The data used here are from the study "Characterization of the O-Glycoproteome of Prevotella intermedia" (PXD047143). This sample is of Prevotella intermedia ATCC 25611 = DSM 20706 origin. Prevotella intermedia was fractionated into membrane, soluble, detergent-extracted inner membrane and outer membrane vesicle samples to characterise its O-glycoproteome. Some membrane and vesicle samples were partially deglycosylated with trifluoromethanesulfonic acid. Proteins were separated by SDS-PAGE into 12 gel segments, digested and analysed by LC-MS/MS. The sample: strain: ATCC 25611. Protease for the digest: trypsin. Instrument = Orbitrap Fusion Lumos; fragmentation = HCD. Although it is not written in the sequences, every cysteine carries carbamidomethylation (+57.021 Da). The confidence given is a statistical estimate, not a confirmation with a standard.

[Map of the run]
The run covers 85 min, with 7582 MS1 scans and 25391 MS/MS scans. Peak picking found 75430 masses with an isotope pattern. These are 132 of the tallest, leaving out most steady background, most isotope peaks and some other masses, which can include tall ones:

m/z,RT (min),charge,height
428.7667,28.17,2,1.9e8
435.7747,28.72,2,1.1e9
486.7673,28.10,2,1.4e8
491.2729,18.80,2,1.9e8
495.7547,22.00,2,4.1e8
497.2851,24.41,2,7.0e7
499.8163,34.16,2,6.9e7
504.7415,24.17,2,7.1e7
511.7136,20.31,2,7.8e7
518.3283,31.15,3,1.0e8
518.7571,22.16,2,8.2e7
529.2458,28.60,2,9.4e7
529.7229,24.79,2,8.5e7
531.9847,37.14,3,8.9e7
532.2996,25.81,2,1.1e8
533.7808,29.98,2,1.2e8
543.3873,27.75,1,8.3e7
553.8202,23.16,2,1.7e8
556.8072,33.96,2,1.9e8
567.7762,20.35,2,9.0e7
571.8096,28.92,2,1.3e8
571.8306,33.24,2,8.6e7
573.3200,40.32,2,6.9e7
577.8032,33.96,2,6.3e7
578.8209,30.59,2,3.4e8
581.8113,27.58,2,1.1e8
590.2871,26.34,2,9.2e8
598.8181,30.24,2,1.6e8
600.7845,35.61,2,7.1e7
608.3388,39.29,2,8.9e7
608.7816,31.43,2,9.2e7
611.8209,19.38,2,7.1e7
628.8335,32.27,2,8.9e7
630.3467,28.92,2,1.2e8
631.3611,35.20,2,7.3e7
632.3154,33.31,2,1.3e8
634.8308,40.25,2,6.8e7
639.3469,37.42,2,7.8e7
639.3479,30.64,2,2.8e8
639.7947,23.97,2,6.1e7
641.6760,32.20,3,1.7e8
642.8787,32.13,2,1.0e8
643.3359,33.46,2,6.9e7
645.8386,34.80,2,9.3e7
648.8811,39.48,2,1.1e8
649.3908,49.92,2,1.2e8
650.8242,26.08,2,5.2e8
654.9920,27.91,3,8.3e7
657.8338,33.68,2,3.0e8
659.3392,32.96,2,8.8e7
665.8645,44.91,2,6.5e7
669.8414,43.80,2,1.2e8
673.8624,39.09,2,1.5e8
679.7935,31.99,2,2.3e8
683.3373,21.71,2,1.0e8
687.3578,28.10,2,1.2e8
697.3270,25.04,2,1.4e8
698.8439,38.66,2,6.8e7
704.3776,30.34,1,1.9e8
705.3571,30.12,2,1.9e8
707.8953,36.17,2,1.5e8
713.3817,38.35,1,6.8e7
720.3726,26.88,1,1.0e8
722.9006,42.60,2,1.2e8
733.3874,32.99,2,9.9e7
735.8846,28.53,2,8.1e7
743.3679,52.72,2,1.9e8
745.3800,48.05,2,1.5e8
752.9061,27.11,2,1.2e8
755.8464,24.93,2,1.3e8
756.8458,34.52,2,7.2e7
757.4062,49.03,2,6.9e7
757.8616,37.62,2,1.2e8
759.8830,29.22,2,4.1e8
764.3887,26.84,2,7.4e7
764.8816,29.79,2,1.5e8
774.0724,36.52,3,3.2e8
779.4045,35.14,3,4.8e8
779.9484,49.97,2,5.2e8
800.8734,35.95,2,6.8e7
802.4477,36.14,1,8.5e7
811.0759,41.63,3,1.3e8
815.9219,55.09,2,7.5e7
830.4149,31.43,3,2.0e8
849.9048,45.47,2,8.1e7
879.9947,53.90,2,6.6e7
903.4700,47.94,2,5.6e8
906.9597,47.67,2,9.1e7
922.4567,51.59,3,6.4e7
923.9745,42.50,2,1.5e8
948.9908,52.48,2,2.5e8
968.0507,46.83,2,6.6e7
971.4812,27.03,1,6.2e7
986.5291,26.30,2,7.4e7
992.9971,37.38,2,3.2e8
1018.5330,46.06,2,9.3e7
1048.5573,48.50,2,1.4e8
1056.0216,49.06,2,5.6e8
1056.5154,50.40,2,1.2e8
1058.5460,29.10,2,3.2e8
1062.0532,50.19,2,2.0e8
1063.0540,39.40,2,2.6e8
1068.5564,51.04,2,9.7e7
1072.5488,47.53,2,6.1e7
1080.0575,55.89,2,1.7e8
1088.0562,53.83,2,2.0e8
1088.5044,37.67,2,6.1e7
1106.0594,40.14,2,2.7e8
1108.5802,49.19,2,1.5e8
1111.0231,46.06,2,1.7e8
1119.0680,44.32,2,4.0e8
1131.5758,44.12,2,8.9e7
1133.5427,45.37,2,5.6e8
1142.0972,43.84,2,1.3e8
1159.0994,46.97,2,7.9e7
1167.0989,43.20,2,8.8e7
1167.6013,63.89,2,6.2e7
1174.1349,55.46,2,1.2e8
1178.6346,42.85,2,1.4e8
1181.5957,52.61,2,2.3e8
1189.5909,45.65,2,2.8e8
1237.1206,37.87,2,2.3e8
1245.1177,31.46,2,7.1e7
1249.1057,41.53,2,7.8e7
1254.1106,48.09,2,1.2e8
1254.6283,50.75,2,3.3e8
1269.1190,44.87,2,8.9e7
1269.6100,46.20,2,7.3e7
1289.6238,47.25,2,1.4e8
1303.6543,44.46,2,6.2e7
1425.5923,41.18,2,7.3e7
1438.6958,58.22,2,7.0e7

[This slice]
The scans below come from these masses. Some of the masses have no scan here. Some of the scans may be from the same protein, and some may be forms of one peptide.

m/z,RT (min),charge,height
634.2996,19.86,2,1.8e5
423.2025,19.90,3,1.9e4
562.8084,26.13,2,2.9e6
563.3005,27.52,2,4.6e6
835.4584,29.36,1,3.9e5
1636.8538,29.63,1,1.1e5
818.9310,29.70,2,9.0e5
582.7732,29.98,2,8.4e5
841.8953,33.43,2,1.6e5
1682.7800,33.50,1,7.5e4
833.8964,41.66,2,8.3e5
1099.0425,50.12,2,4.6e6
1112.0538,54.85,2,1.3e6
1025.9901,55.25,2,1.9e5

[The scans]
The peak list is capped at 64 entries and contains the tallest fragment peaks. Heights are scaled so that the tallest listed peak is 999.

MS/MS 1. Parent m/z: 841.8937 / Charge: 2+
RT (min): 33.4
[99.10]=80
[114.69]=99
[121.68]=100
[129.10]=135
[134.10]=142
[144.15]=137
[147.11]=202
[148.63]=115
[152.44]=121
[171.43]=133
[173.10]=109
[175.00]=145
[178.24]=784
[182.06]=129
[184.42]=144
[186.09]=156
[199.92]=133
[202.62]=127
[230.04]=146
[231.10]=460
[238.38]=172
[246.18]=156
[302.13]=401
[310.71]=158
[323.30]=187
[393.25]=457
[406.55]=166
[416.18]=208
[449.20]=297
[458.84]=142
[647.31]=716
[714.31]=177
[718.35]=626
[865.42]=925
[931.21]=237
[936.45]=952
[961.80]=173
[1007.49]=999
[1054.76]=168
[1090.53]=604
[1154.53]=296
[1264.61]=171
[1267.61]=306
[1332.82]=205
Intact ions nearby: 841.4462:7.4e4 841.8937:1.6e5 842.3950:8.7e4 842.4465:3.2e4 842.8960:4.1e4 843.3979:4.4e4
Peak annotations: 647.31 is y(6); 718.35 is y(7) +A; 865.42 is y(8) +F; 936.45 is y(9) +A; 1007.49 is y(10) +A; 1154.53 is y(11) +M(+15.99); 1267.61 is y(12) +L; 231.10 is b(2) +TE; 302.13 is b(3) +A; 416.18 is b(4) +N; 1090.53 is y(11)-CH4SO; 186.09 is AN internal
Match: TEANLM(+15.99)AAFAGESQAR (99%)
Protein: Rubrerythrin (CTM50_02635, A0A2D3N9H1)

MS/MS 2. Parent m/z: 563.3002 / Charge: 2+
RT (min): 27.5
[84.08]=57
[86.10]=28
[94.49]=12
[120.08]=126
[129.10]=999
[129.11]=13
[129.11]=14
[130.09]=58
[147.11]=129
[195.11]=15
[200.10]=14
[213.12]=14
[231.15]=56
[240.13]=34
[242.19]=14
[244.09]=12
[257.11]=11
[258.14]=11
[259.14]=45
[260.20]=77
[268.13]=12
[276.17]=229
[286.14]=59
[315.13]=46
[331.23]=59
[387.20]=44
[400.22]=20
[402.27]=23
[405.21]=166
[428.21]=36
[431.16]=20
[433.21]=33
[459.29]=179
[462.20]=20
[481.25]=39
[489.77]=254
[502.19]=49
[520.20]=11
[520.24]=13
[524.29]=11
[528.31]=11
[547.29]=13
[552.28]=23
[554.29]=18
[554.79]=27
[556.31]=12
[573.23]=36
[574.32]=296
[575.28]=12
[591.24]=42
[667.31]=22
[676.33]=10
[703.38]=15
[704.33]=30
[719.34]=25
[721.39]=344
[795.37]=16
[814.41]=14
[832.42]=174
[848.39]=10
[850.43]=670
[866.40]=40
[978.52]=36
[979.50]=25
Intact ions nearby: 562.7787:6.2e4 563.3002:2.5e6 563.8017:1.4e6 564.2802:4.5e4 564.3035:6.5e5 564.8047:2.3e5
Peak annotations: 147.11 is y(1) +K; 260.20 is y(2) +L; 331.23 is y(3) +A; 402.27 is y(4) +A; 459.29 is y(5) +G; 574.32 is y(6) +N(+0.98); 721.39 is y(7) +F; 850.43 is y(8) +E; 978.52 is y(9) +K; 489.77 is y(9) 2+; 276.17 is b(2) +FK; 405.21 is b(3) +E; 552.28 is b(4) +F; 667.31 is b(5) +N(+0.98); 795.37 is b(7) +GA; 866.40 is b(8) +A; 129.10 is y(1)-H2O; 130.09 is y(1)-NH3; 242.19 is y(2)-H2O; 832.42 is y(8)-H2O; 481.25 is y(9)-NH3 2+; 259.14 is b(2)-NH3; 387.20 is b(3)-H2O; 848.39 is b(8)-H2O; 524.29 is a(4); 554.29 is precursor-H2O 2+; 200.10 is GAA internal; 240.13 is KE-H2O internal; 244.09 is N(+0.98)GA internal; 258.14 is KE internal; 315.13 is N(+0.98)GAA internal; 520.24 is KEFN(+0.98) internal; 84.08 is Imm-K-NH3; 86.10 is Imm-L/I; 120.08 is Imm-F
Match: FKEFN(+0.98)GAALK (99%)
Protein: Rubrerythrin (CTM50_02635, A0A2D3N9H1)

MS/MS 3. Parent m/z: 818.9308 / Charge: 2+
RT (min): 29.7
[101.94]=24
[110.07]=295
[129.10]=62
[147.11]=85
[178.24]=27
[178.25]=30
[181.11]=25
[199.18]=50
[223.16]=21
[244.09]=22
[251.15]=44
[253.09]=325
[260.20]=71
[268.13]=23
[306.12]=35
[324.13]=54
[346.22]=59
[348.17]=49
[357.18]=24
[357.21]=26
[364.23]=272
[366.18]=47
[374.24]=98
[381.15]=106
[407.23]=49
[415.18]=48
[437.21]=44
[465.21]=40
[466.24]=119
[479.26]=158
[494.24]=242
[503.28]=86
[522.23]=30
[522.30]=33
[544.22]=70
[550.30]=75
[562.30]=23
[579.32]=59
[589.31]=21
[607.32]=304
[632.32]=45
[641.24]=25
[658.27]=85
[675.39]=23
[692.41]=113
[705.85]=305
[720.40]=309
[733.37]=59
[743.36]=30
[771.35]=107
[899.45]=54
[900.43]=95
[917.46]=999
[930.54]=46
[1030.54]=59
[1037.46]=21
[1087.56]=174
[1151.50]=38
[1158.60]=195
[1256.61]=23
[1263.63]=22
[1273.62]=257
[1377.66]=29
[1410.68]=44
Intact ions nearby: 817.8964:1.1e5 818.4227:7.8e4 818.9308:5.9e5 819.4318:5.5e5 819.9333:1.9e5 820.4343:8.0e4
Peak annotations: 147.11 is y(1) +K; 260.20 is y(2) +L; 374.24 is y(3) +N; 503.28 is y(4) +E; 632.32 is y(5) +E; 733.37 is y(6) +T; 917.46 is y(8) +PS; 1030.54 is y(9) +I; 1087.56 is y(10) +G; 1158.60 is y(11) +A; 1273.62 is y(12) +D; 1410.68 is y(13) +H; 705.85 is y(13) 2+; 364.23 is b(3) +LLH; 479.26 is b(4) +D; 550.30 is b(5) +A; 607.32 is b(6) +G; 720.40 is b(7) +I; 1263.63 is b(12); 1377.66 is b(13) +N; 129.10 is y(1)-H2O; 357.21 is y(3)-NH3; 899.45 is y(8)-H2O; 900.43 is y(8)-NH3; 1256.61 is y(12)-NH3; 346.22 is b(3)-H2O; 589.31 is b(6)-H2O; 199.18 is a(2); 522.30 is a(5); 579.32 is a(6); 692.41 is a(7); 223.16 is LH-CO internal; 244.09 is EN internal; 251.15 is LH internal; 253.09 is HD internal; 324.13 is HDA internal; 357.18 is ENL internal; 366.18 is LHD internal; 381.15 is HDAG internal; 415.18 is PSTE internal; 437.21 is LHDA internal; 544.22 is PSTEE internal; 658.27 is PSTEEN internal; 110.07 is Imm-H
Match: LLHDAGIPSTEENLK (99%)
Protein: a variant or close relative of Rubrerythrin (CTM50_02635, A0A2D3N9H1)

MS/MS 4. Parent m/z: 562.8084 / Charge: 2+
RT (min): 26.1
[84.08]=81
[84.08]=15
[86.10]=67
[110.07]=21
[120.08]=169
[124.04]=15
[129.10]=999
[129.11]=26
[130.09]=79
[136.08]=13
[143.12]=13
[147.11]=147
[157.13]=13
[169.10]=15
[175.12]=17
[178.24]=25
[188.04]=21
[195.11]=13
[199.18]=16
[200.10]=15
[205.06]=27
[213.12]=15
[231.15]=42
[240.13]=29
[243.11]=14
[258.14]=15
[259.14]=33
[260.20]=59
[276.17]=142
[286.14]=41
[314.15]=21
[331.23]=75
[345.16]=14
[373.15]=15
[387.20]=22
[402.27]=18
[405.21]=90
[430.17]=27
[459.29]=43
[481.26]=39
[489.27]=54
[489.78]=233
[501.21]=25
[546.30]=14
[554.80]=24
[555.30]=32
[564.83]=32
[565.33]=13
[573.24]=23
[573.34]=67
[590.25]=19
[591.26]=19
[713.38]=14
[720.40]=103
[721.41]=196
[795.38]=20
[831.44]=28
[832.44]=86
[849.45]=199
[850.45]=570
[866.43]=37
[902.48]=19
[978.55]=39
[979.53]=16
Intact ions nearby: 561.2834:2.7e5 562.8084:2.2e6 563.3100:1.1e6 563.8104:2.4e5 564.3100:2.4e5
Against scan 2, this peptide measures about 0.98 Da lighter. The peaks in common include scan 2's b(2), b(3), y(1), y(2), y(3), y(4) and y(5). Moved by the same mass, divided by the ion's charge: scan 2's y(6) to 573.34, y(7) to 720.40, y(8) to 849.45, y(9) 2+ to 489.27.
Peak annotations: 147.11 is y(1) +K; 260.20 is y(2) +L; 331.23 is y(3) +A; 402.27 is y(4) +A; 459.29 is y(5) +G; 573.34 is y(6) +N; 720.40 is y(7) +F; 849.45 is y(8) +E; 489.27 is y(9) 2+ +K; 276.17 is b(2) +FK; 405.21 is b(3) +E; 129.10 is y(1)-H2O; 130.09 is y(1)-NH3; 831.44 is y(8)-H2O; 259.14 is b(2)-NH3; 387.20 is b(3)-H2O; 200.10 is GAA internal; 243.11 is NGA internal; 314.15 is NGAA internal; 84.08 is Imm-K-NH3; 86.10 is Imm-L/I; 120.08 is Imm-F
Match: FKEFNGAALK (99%)
Protein: Rubrerythrin (CTM50_02635, A0A2D3N9H1)

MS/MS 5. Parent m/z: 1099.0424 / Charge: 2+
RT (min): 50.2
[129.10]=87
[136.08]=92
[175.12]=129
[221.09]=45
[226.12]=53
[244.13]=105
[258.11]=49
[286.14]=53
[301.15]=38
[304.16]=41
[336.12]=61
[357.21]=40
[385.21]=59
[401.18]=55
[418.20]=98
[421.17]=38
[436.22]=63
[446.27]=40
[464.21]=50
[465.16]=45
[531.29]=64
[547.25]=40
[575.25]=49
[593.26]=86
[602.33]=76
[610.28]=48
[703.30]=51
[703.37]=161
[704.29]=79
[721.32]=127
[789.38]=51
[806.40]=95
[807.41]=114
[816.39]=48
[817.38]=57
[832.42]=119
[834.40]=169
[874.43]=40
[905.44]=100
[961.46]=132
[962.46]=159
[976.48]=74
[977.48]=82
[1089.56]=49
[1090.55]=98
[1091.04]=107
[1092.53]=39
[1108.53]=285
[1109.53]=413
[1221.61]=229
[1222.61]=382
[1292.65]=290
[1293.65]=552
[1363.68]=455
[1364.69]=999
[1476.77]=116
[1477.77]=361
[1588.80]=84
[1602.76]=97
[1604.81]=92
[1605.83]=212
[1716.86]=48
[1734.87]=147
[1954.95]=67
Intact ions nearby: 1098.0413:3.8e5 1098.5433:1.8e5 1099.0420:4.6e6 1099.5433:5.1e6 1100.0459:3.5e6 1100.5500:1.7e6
Peak annotations: 175.12 is y(1) +R; 304.16 is y(2) +E; 418.20 is y(3) +N; 531.29 is y(4) +I; 602.33 is y(5) +A; 703.37 is y(6) +T; 832.42 is y(7) +E; 961.46 is y(8) +E; 1108.53 is y(9) +F; 1221.61 is y(10) +L; 1292.65 is y(11) +A; 1363.68 is y(12) +A; 1476.77 is y(13) +I; 977.48 is y(17) 2+; 244.13 is b(2) +KD; 301.15 is b(3) +G; 464.21 is b(4) +Y; 593.26 is b(5) +E; 721.32 is b(6) +Q; 834.40 is b(7) +I; 905.44 is b(8) +A; 976.48 is b(9) +A; 1089.56 is b(10) +L; 401.18 is y(3)-NH3; 226.12 is b(2)-H2O; 575.25 is b(5)-H2O; 703.30 is b(6)-H2O; 704.29 is b(6)-NH3; 816.39 is b(7)-H2O; 789.38 is b(14)-H2O 2+; 436.22 is a(4); 806.40 is a(7); 221.09 is GY internal; 258.11 is EQ internal; 336.12 is DGY internal; 421.17 is YEQ internal; 465.16 is DGYE internal; 136.08 is Imm-Y; 962.46 is y(8) 13C
Match: KDGYEQIAALFEETAINER (99%)
Protein: Rubrerythrin (CTM50_02635, A0A2D3N9H1)

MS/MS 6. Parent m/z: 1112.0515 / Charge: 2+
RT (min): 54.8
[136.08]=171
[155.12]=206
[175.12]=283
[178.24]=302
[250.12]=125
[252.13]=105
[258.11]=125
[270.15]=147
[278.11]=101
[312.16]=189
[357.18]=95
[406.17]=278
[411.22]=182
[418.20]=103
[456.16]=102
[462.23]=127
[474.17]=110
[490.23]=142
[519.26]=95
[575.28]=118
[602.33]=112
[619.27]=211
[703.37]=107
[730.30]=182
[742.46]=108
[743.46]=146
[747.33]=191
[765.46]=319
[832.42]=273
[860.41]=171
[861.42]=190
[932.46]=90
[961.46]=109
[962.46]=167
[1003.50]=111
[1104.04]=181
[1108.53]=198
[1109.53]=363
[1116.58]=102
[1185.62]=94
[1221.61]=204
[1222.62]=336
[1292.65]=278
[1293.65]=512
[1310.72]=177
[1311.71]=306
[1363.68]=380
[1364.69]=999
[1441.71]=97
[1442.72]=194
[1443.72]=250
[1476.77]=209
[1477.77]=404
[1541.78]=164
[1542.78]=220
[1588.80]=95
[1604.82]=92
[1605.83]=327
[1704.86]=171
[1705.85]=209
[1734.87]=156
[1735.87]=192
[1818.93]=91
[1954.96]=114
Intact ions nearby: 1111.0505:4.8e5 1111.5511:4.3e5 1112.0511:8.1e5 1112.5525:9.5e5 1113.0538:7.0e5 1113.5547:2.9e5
Relative to scan 5, this peptide measures about 26.02 Da heavier. Shared peaks include that scan's y(6), y(7), y(8), y(9), y(10), y(11), y(12) and y(13). Moved by the same mass: scan 5's b(2) to 270.15, b(4) to 490.23, b(5) to 619.27, b(6) to 747.33, b(7) to 860.41.
Peak annotations: 175.12 is y(1) +R; 418.20 is y(3) +NE; 602.33 is y(5) +AI; 703.37 is y(6) +T; 832.42 is y(7) +E; 961.46 is y(8) +E; 1108.53 is y(9) +F; 1221.61 is y(10) +L; 1292.65 is y(11) +A; 1363.68 is y(12) +A; 1476.77 is y(13) +I; 1604.82 is y(14) +Q; 155.12 is b(1) +(+26.02)-K; 270.15 is b(2) +D; 490.23 is b(4) +GY; 619.27 is b(5) +E; 747.33 is b(6) +Q; 860.41 is b(7) +I; 252.13 is b(2)-H2O; 730.30 is b(6)-NH3; 462.23 is a(4); 357.18 is INE internal; 136.08 is Imm-Y
Match: (+26.02)-KDGYEQIAALFEETAINER (80%)
Protein: Rubrerythrin (CTM50_02635, A0A2D3N9H1), if the peptide is right

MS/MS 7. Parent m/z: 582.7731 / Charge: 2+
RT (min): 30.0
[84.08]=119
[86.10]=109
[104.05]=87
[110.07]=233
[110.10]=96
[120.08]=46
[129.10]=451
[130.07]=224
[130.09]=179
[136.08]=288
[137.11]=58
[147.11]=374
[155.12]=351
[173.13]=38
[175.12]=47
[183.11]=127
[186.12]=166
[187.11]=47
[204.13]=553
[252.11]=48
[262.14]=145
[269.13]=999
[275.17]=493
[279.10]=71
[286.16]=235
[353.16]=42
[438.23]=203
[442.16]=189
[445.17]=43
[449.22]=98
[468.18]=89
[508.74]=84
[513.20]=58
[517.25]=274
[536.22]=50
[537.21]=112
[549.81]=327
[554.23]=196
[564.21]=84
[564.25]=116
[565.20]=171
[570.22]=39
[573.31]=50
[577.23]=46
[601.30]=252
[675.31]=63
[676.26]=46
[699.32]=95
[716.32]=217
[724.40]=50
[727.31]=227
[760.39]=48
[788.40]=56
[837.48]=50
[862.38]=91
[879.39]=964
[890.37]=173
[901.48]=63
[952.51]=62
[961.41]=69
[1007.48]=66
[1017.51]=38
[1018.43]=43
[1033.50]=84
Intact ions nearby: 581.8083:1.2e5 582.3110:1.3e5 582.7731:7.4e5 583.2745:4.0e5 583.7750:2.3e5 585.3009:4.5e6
Peak annotations: 147.11 is y(1) +K; 204.13 is y(2) +G; 275.17 is y(3) +A; 438.23 is y(4) +Y; 601.30 is y(5) +Y; 716.32 is y(6) +D; 879.39 is y(7) +Y; 1007.48 is y(8) +K; 286.16 is b(2) +(+26.02)-MK; 449.22 is b(3) +Y; 564.25 is b(4) +D; 727.31 is b(5) +Y; 890.37 is b(6) +Y; 961.41 is b(7) +A; 1018.43 is b(8) +G; 129.10 is y(1)-H2O; 130.09 is y(1)-NH3; 186.12 is y(2)-H2O; 187.11 is y(2)-NH3; 269.13 is b(2)-NH3; 130.07 is a(1); 699.32 is a(5); 862.38 is a(6); 279.10 is YD internal; 442.16 is YDY internal; 513.20 is DYYA internal; 84.08 is Imm-K-NH3; 104.05 is Imm-M; 136.08 is Imm-Y
Match: (+26.02)-MKYDYYAGK (85%)
Protein: Rubrerythrin (CTM50_02635, A0A2D3N9H1)

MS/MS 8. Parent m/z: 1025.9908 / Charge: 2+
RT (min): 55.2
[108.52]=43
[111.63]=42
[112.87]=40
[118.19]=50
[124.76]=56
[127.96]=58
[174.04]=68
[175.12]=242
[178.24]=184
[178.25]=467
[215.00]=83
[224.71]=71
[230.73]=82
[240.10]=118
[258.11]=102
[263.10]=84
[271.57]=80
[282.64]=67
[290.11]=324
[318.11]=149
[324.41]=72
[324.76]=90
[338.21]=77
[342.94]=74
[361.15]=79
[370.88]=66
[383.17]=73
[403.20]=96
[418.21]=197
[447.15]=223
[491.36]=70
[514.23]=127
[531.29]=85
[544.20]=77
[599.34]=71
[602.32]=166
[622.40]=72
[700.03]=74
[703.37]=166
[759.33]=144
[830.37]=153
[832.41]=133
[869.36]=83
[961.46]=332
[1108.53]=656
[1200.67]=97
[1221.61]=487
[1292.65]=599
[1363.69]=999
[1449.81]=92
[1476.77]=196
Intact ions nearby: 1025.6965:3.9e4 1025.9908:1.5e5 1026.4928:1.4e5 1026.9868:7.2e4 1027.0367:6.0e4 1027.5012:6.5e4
Against scan 5, the neutral mass is about 146.10 Da lighter. Shared peaks include that scan's y(6), y(7), y(8), y(9), y(10), y(11), y(12) and y(13). Shifted by that mass: scan 5's b(4) to 318.11 (b(3) here), b(5) to 447.15 (b(4) here), b(8) to 759.33 (b(7) here), b(9) to 830.37 (b(8) here).
Peak annotations: 175.12 is y(1) +R; 418.21 is y(3) +NE; 531.29 is y(4) +I; 602.32 is y(5) +A; 703.37 is y(6) +T; 832.41 is y(7) +E; 961.46 is y(8) +E; 1108.53 is y(9) +F; 1221.61 is y(10) +L; 1292.65 is y(11) +A; 1363.69 is y(12) +A; 1476.77 is y(13) +I; 318.11 is b(3) +D(-18.01)GY; 447.15 is b(4) +E; 759.33 is b(7) +QIA; 830.37 is b(8) +A; 290.11 is a(3); 240.10 is EQ-H2O internal; 258.11 is EQ internal
Match: D(-18.01)GYEQIAALFEETAINER (85%)
Protein: Rubrerythrin (CTM50_02635, A0A2D3N9H1)

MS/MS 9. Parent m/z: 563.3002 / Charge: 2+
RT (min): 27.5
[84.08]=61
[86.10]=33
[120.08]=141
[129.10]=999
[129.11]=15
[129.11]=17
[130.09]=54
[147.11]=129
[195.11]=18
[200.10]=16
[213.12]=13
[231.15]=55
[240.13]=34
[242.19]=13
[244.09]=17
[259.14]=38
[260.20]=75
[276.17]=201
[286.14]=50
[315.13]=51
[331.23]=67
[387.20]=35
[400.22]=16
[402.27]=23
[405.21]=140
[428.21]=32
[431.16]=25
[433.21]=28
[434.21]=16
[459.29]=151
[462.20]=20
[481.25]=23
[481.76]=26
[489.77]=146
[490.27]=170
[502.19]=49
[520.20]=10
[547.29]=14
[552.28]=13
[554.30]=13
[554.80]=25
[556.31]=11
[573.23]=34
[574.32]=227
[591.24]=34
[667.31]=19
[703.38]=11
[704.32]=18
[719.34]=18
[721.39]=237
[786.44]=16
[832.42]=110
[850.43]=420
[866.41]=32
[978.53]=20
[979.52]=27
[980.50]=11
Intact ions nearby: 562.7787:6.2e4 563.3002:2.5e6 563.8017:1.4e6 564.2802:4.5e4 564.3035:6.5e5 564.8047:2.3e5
The same precursor as scan 2 and at about the same time. Shared peaks include that scan's y(3), y(4), y(5), y(6), y(7), y(8), y(9) and y(9) 2+.
Peak annotations: 147.11 is y(1) +K; 260.20 is y(2) +L; 331.23 is y(3) +A; 402.27 is y(4) +A; 459.29 is y(5) +G; 574.32 is y(6) +N(+0.98); 721.39 is y(7) +F; 850.43 is y(8) +E; 978.53 is y(9) +K; 489.77 is y(9) 2+; 276.17 is b(2) +FK; 405.21 is b(3) +E; 552.28 is b(4) +F; 667.31 is b(5) +N(+0.98); 866.41 is b(8) +GAA; 129.10 is y(1)-H2O; 130.09 is y(1)-NH3; 242.19 is y(2)-H2O; 832.42 is y(8)-H2O; 481.25 is y(9)-NH3 2+; 259.14 is b(2)-NH3; 387.20 is b(3)-H2O; 554.30 is precursor-H2O 2+; 200.10 is GAA internal; 244.09 is N(+0.98)GA internal; 315.13 is N(+0.98)GAA internal; 84.08 is Imm-K-NH3; 86.10 is Imm-L/I; 120.08 is Imm-F; 481.76 is y(9)-NH3 2+ 13C; 490.27 is y(9) 2+ 13C
Match: FKEFN(+0.98)GAALK (99%)
Protein: Rubrerythrin (CTM50_02635, A0A2D3N9H1)

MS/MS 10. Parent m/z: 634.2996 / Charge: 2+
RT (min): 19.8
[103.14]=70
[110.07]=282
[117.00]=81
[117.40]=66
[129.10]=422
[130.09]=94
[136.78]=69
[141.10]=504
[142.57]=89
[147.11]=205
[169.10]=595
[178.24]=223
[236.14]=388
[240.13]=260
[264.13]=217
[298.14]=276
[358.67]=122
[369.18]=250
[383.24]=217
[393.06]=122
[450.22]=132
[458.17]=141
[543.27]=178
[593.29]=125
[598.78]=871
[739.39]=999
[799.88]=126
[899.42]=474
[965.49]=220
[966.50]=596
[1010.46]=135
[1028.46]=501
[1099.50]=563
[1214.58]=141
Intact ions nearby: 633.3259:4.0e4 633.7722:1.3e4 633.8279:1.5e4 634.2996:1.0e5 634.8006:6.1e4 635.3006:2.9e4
Peak annotations: 147.11 is y(1) +K; 383.24 is y(3) +HV; 543.27 is y(4) +C; 739.39 is y(6) +PV; 899.42 is y(7) +C; 450.22 is y(7) 2+; 1028.46 is y(8) +E; 1099.50 is y(9) +A; 598.78 is y(10) 2+ +P; 169.10 is b(2) +AP; 240.13 is b(3) +A; 369.18 is b(4) +E; 129.10 is y(1)-H2O; 130.09 is y(1)-NH3; 1010.46 is y(8)-H2O; 141.10 is a(2); 298.14 is PAE internal; 458.17 is PAEC internal; 593.29 is PVCHV internal; 110.07 is Imm-H
Match: APAECPVCHVK (99%)
Protein: Rubrerythrin (CTM50_02635, A0A2D3N9H1)

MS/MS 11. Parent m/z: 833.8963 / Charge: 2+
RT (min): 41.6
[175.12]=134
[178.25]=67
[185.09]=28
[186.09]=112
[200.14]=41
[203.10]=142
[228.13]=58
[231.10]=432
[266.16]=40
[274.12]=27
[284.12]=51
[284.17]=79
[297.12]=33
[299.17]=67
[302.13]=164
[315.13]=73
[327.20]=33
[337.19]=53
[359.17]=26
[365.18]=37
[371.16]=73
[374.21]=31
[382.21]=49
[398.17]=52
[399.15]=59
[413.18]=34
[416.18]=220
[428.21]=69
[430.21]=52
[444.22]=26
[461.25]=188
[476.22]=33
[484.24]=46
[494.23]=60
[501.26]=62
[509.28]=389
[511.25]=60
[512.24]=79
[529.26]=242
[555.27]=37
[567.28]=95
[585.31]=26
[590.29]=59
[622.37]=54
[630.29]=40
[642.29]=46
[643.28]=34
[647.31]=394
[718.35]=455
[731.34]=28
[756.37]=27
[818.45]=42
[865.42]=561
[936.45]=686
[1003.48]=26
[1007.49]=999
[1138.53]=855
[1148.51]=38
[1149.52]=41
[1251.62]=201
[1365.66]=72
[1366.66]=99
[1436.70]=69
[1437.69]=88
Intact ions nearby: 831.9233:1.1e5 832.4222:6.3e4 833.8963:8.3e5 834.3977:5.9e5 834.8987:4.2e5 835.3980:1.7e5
Compared with scan 1, this peptide measures about 15.99 Da lighter. Shared peaks include that scan's b(2), b(3), b(4), y(6), y(7), y(8), y(9) and y(10). Shifted by that mass: that scan's y(11) to 1138.53, y(12) to 1251.62.
Peak annotations: 175.12 is y(1) +R; 374.21 is y(3) +QA; 461.25 is y(4) +S; 590.29 is y(5) +E; 647.31 is y(6) +G; 718.35 is y(7) +A; 865.42 is y(8) +F; 936.45 is y(9) +A; 1007.49 is y(10) +A; 1138.53 is y(11) +M; 1251.62 is y(12) +L; 1365.66 is y(13) +N; 1436.70 is y(14) +A; 231.10 is b(2) +TE; 302.13 is b(3) +A; 416.18 is b(4) +N; 529.26 is b(5) +L; 731.34 is b(7) +MA; 444.22 is y(4)-NH3; 630.29 is y(6)-NH3; 284.12 is b(3)-H2O; 398.17 is b(4)-H2O; 399.15 is b(4)-NH3; 511.25 is b(5)-H2O; 512.24 is b(5)-NH3; 642.29 is b(6)-H2O; 643.28 is b(6)-NH3; 203.10 is a(2); 501.26 is a(5); 186.09 is AN internal; 200.14 is NL-CO internal; 228.13 is NL internal; 274.12 is MAA internal; 297.12 is EAN-H2O internal; 299.17 is ANL internal; 315.13 is EAN internal; 359.17 is NLM internal; 428.21 is EANL internal; 430.21 is ANLM internal; 1366.66 is y(13) 13C; 1437.69 is y(14) 13C
Match: TEANLMAAFAGESQAR (99%)
Protein: Rubrerythrin (CTM50_02635, A0A2D3N9H1)

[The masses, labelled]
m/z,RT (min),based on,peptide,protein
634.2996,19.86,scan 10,APAECPVCHVK,Rubrerythrin (A0A2D3N9H1)
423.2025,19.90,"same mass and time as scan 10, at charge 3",APAECPVCHVK,Rubrerythrin (A0A2D3N9H1)
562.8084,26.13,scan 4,FKEFNGAALK,Rubrerythrin (A0A2D3N9H1)
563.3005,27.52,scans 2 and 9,FKEFN(+0.98)GAALK,Rubrerythrin (A0A2D3N9H1)
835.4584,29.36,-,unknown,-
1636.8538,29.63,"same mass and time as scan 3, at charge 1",LLHDAGIPSTEENLK,a variant or close relative of Rubrerythrin (A0A2D3N9H1)
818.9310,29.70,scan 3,LLHDAGIPSTEENLK,a variant or close relative of Rubrerythrin (A0A2D3N9H1)
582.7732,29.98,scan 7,(+26.02)-MKYDYYAGK,Rubrerythrin (A0A2D3N9H1)
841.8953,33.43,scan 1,TEANLM(+15.99)AAFAGESQAR,Rubrerythrin (A0A2D3N9H1)
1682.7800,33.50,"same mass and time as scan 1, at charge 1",TEANLM(+15.99)AAFAGESQAR,Rubrerythrin (A0A2D3N9H1)
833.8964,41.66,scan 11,TEANLMAAFAGESQAR,Rubrerythrin (A0A2D3N9H1)
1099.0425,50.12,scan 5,KDGYEQIAALFEETAINER,Rubrerythrin (A0A2D3N9H1)
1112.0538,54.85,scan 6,(+26.02)-KDGYEQIAALFEETAINER (uncertain),"Rubrerythrin (A0A2D3N9H1), if the peptide is right"
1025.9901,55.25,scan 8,D(-18.01)GYEQIAALFEETAINER,Rubrerythrin (A0A2D3N9H1)

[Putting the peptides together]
- Scans 1, 2, 3, 4, 5, 7, 8, 9, 10 and 11: 7 peptides of Rubrerythrin (CTM50_02635, A0A2D3N9H1) or of its close relatives. Scan 6 may belong here too.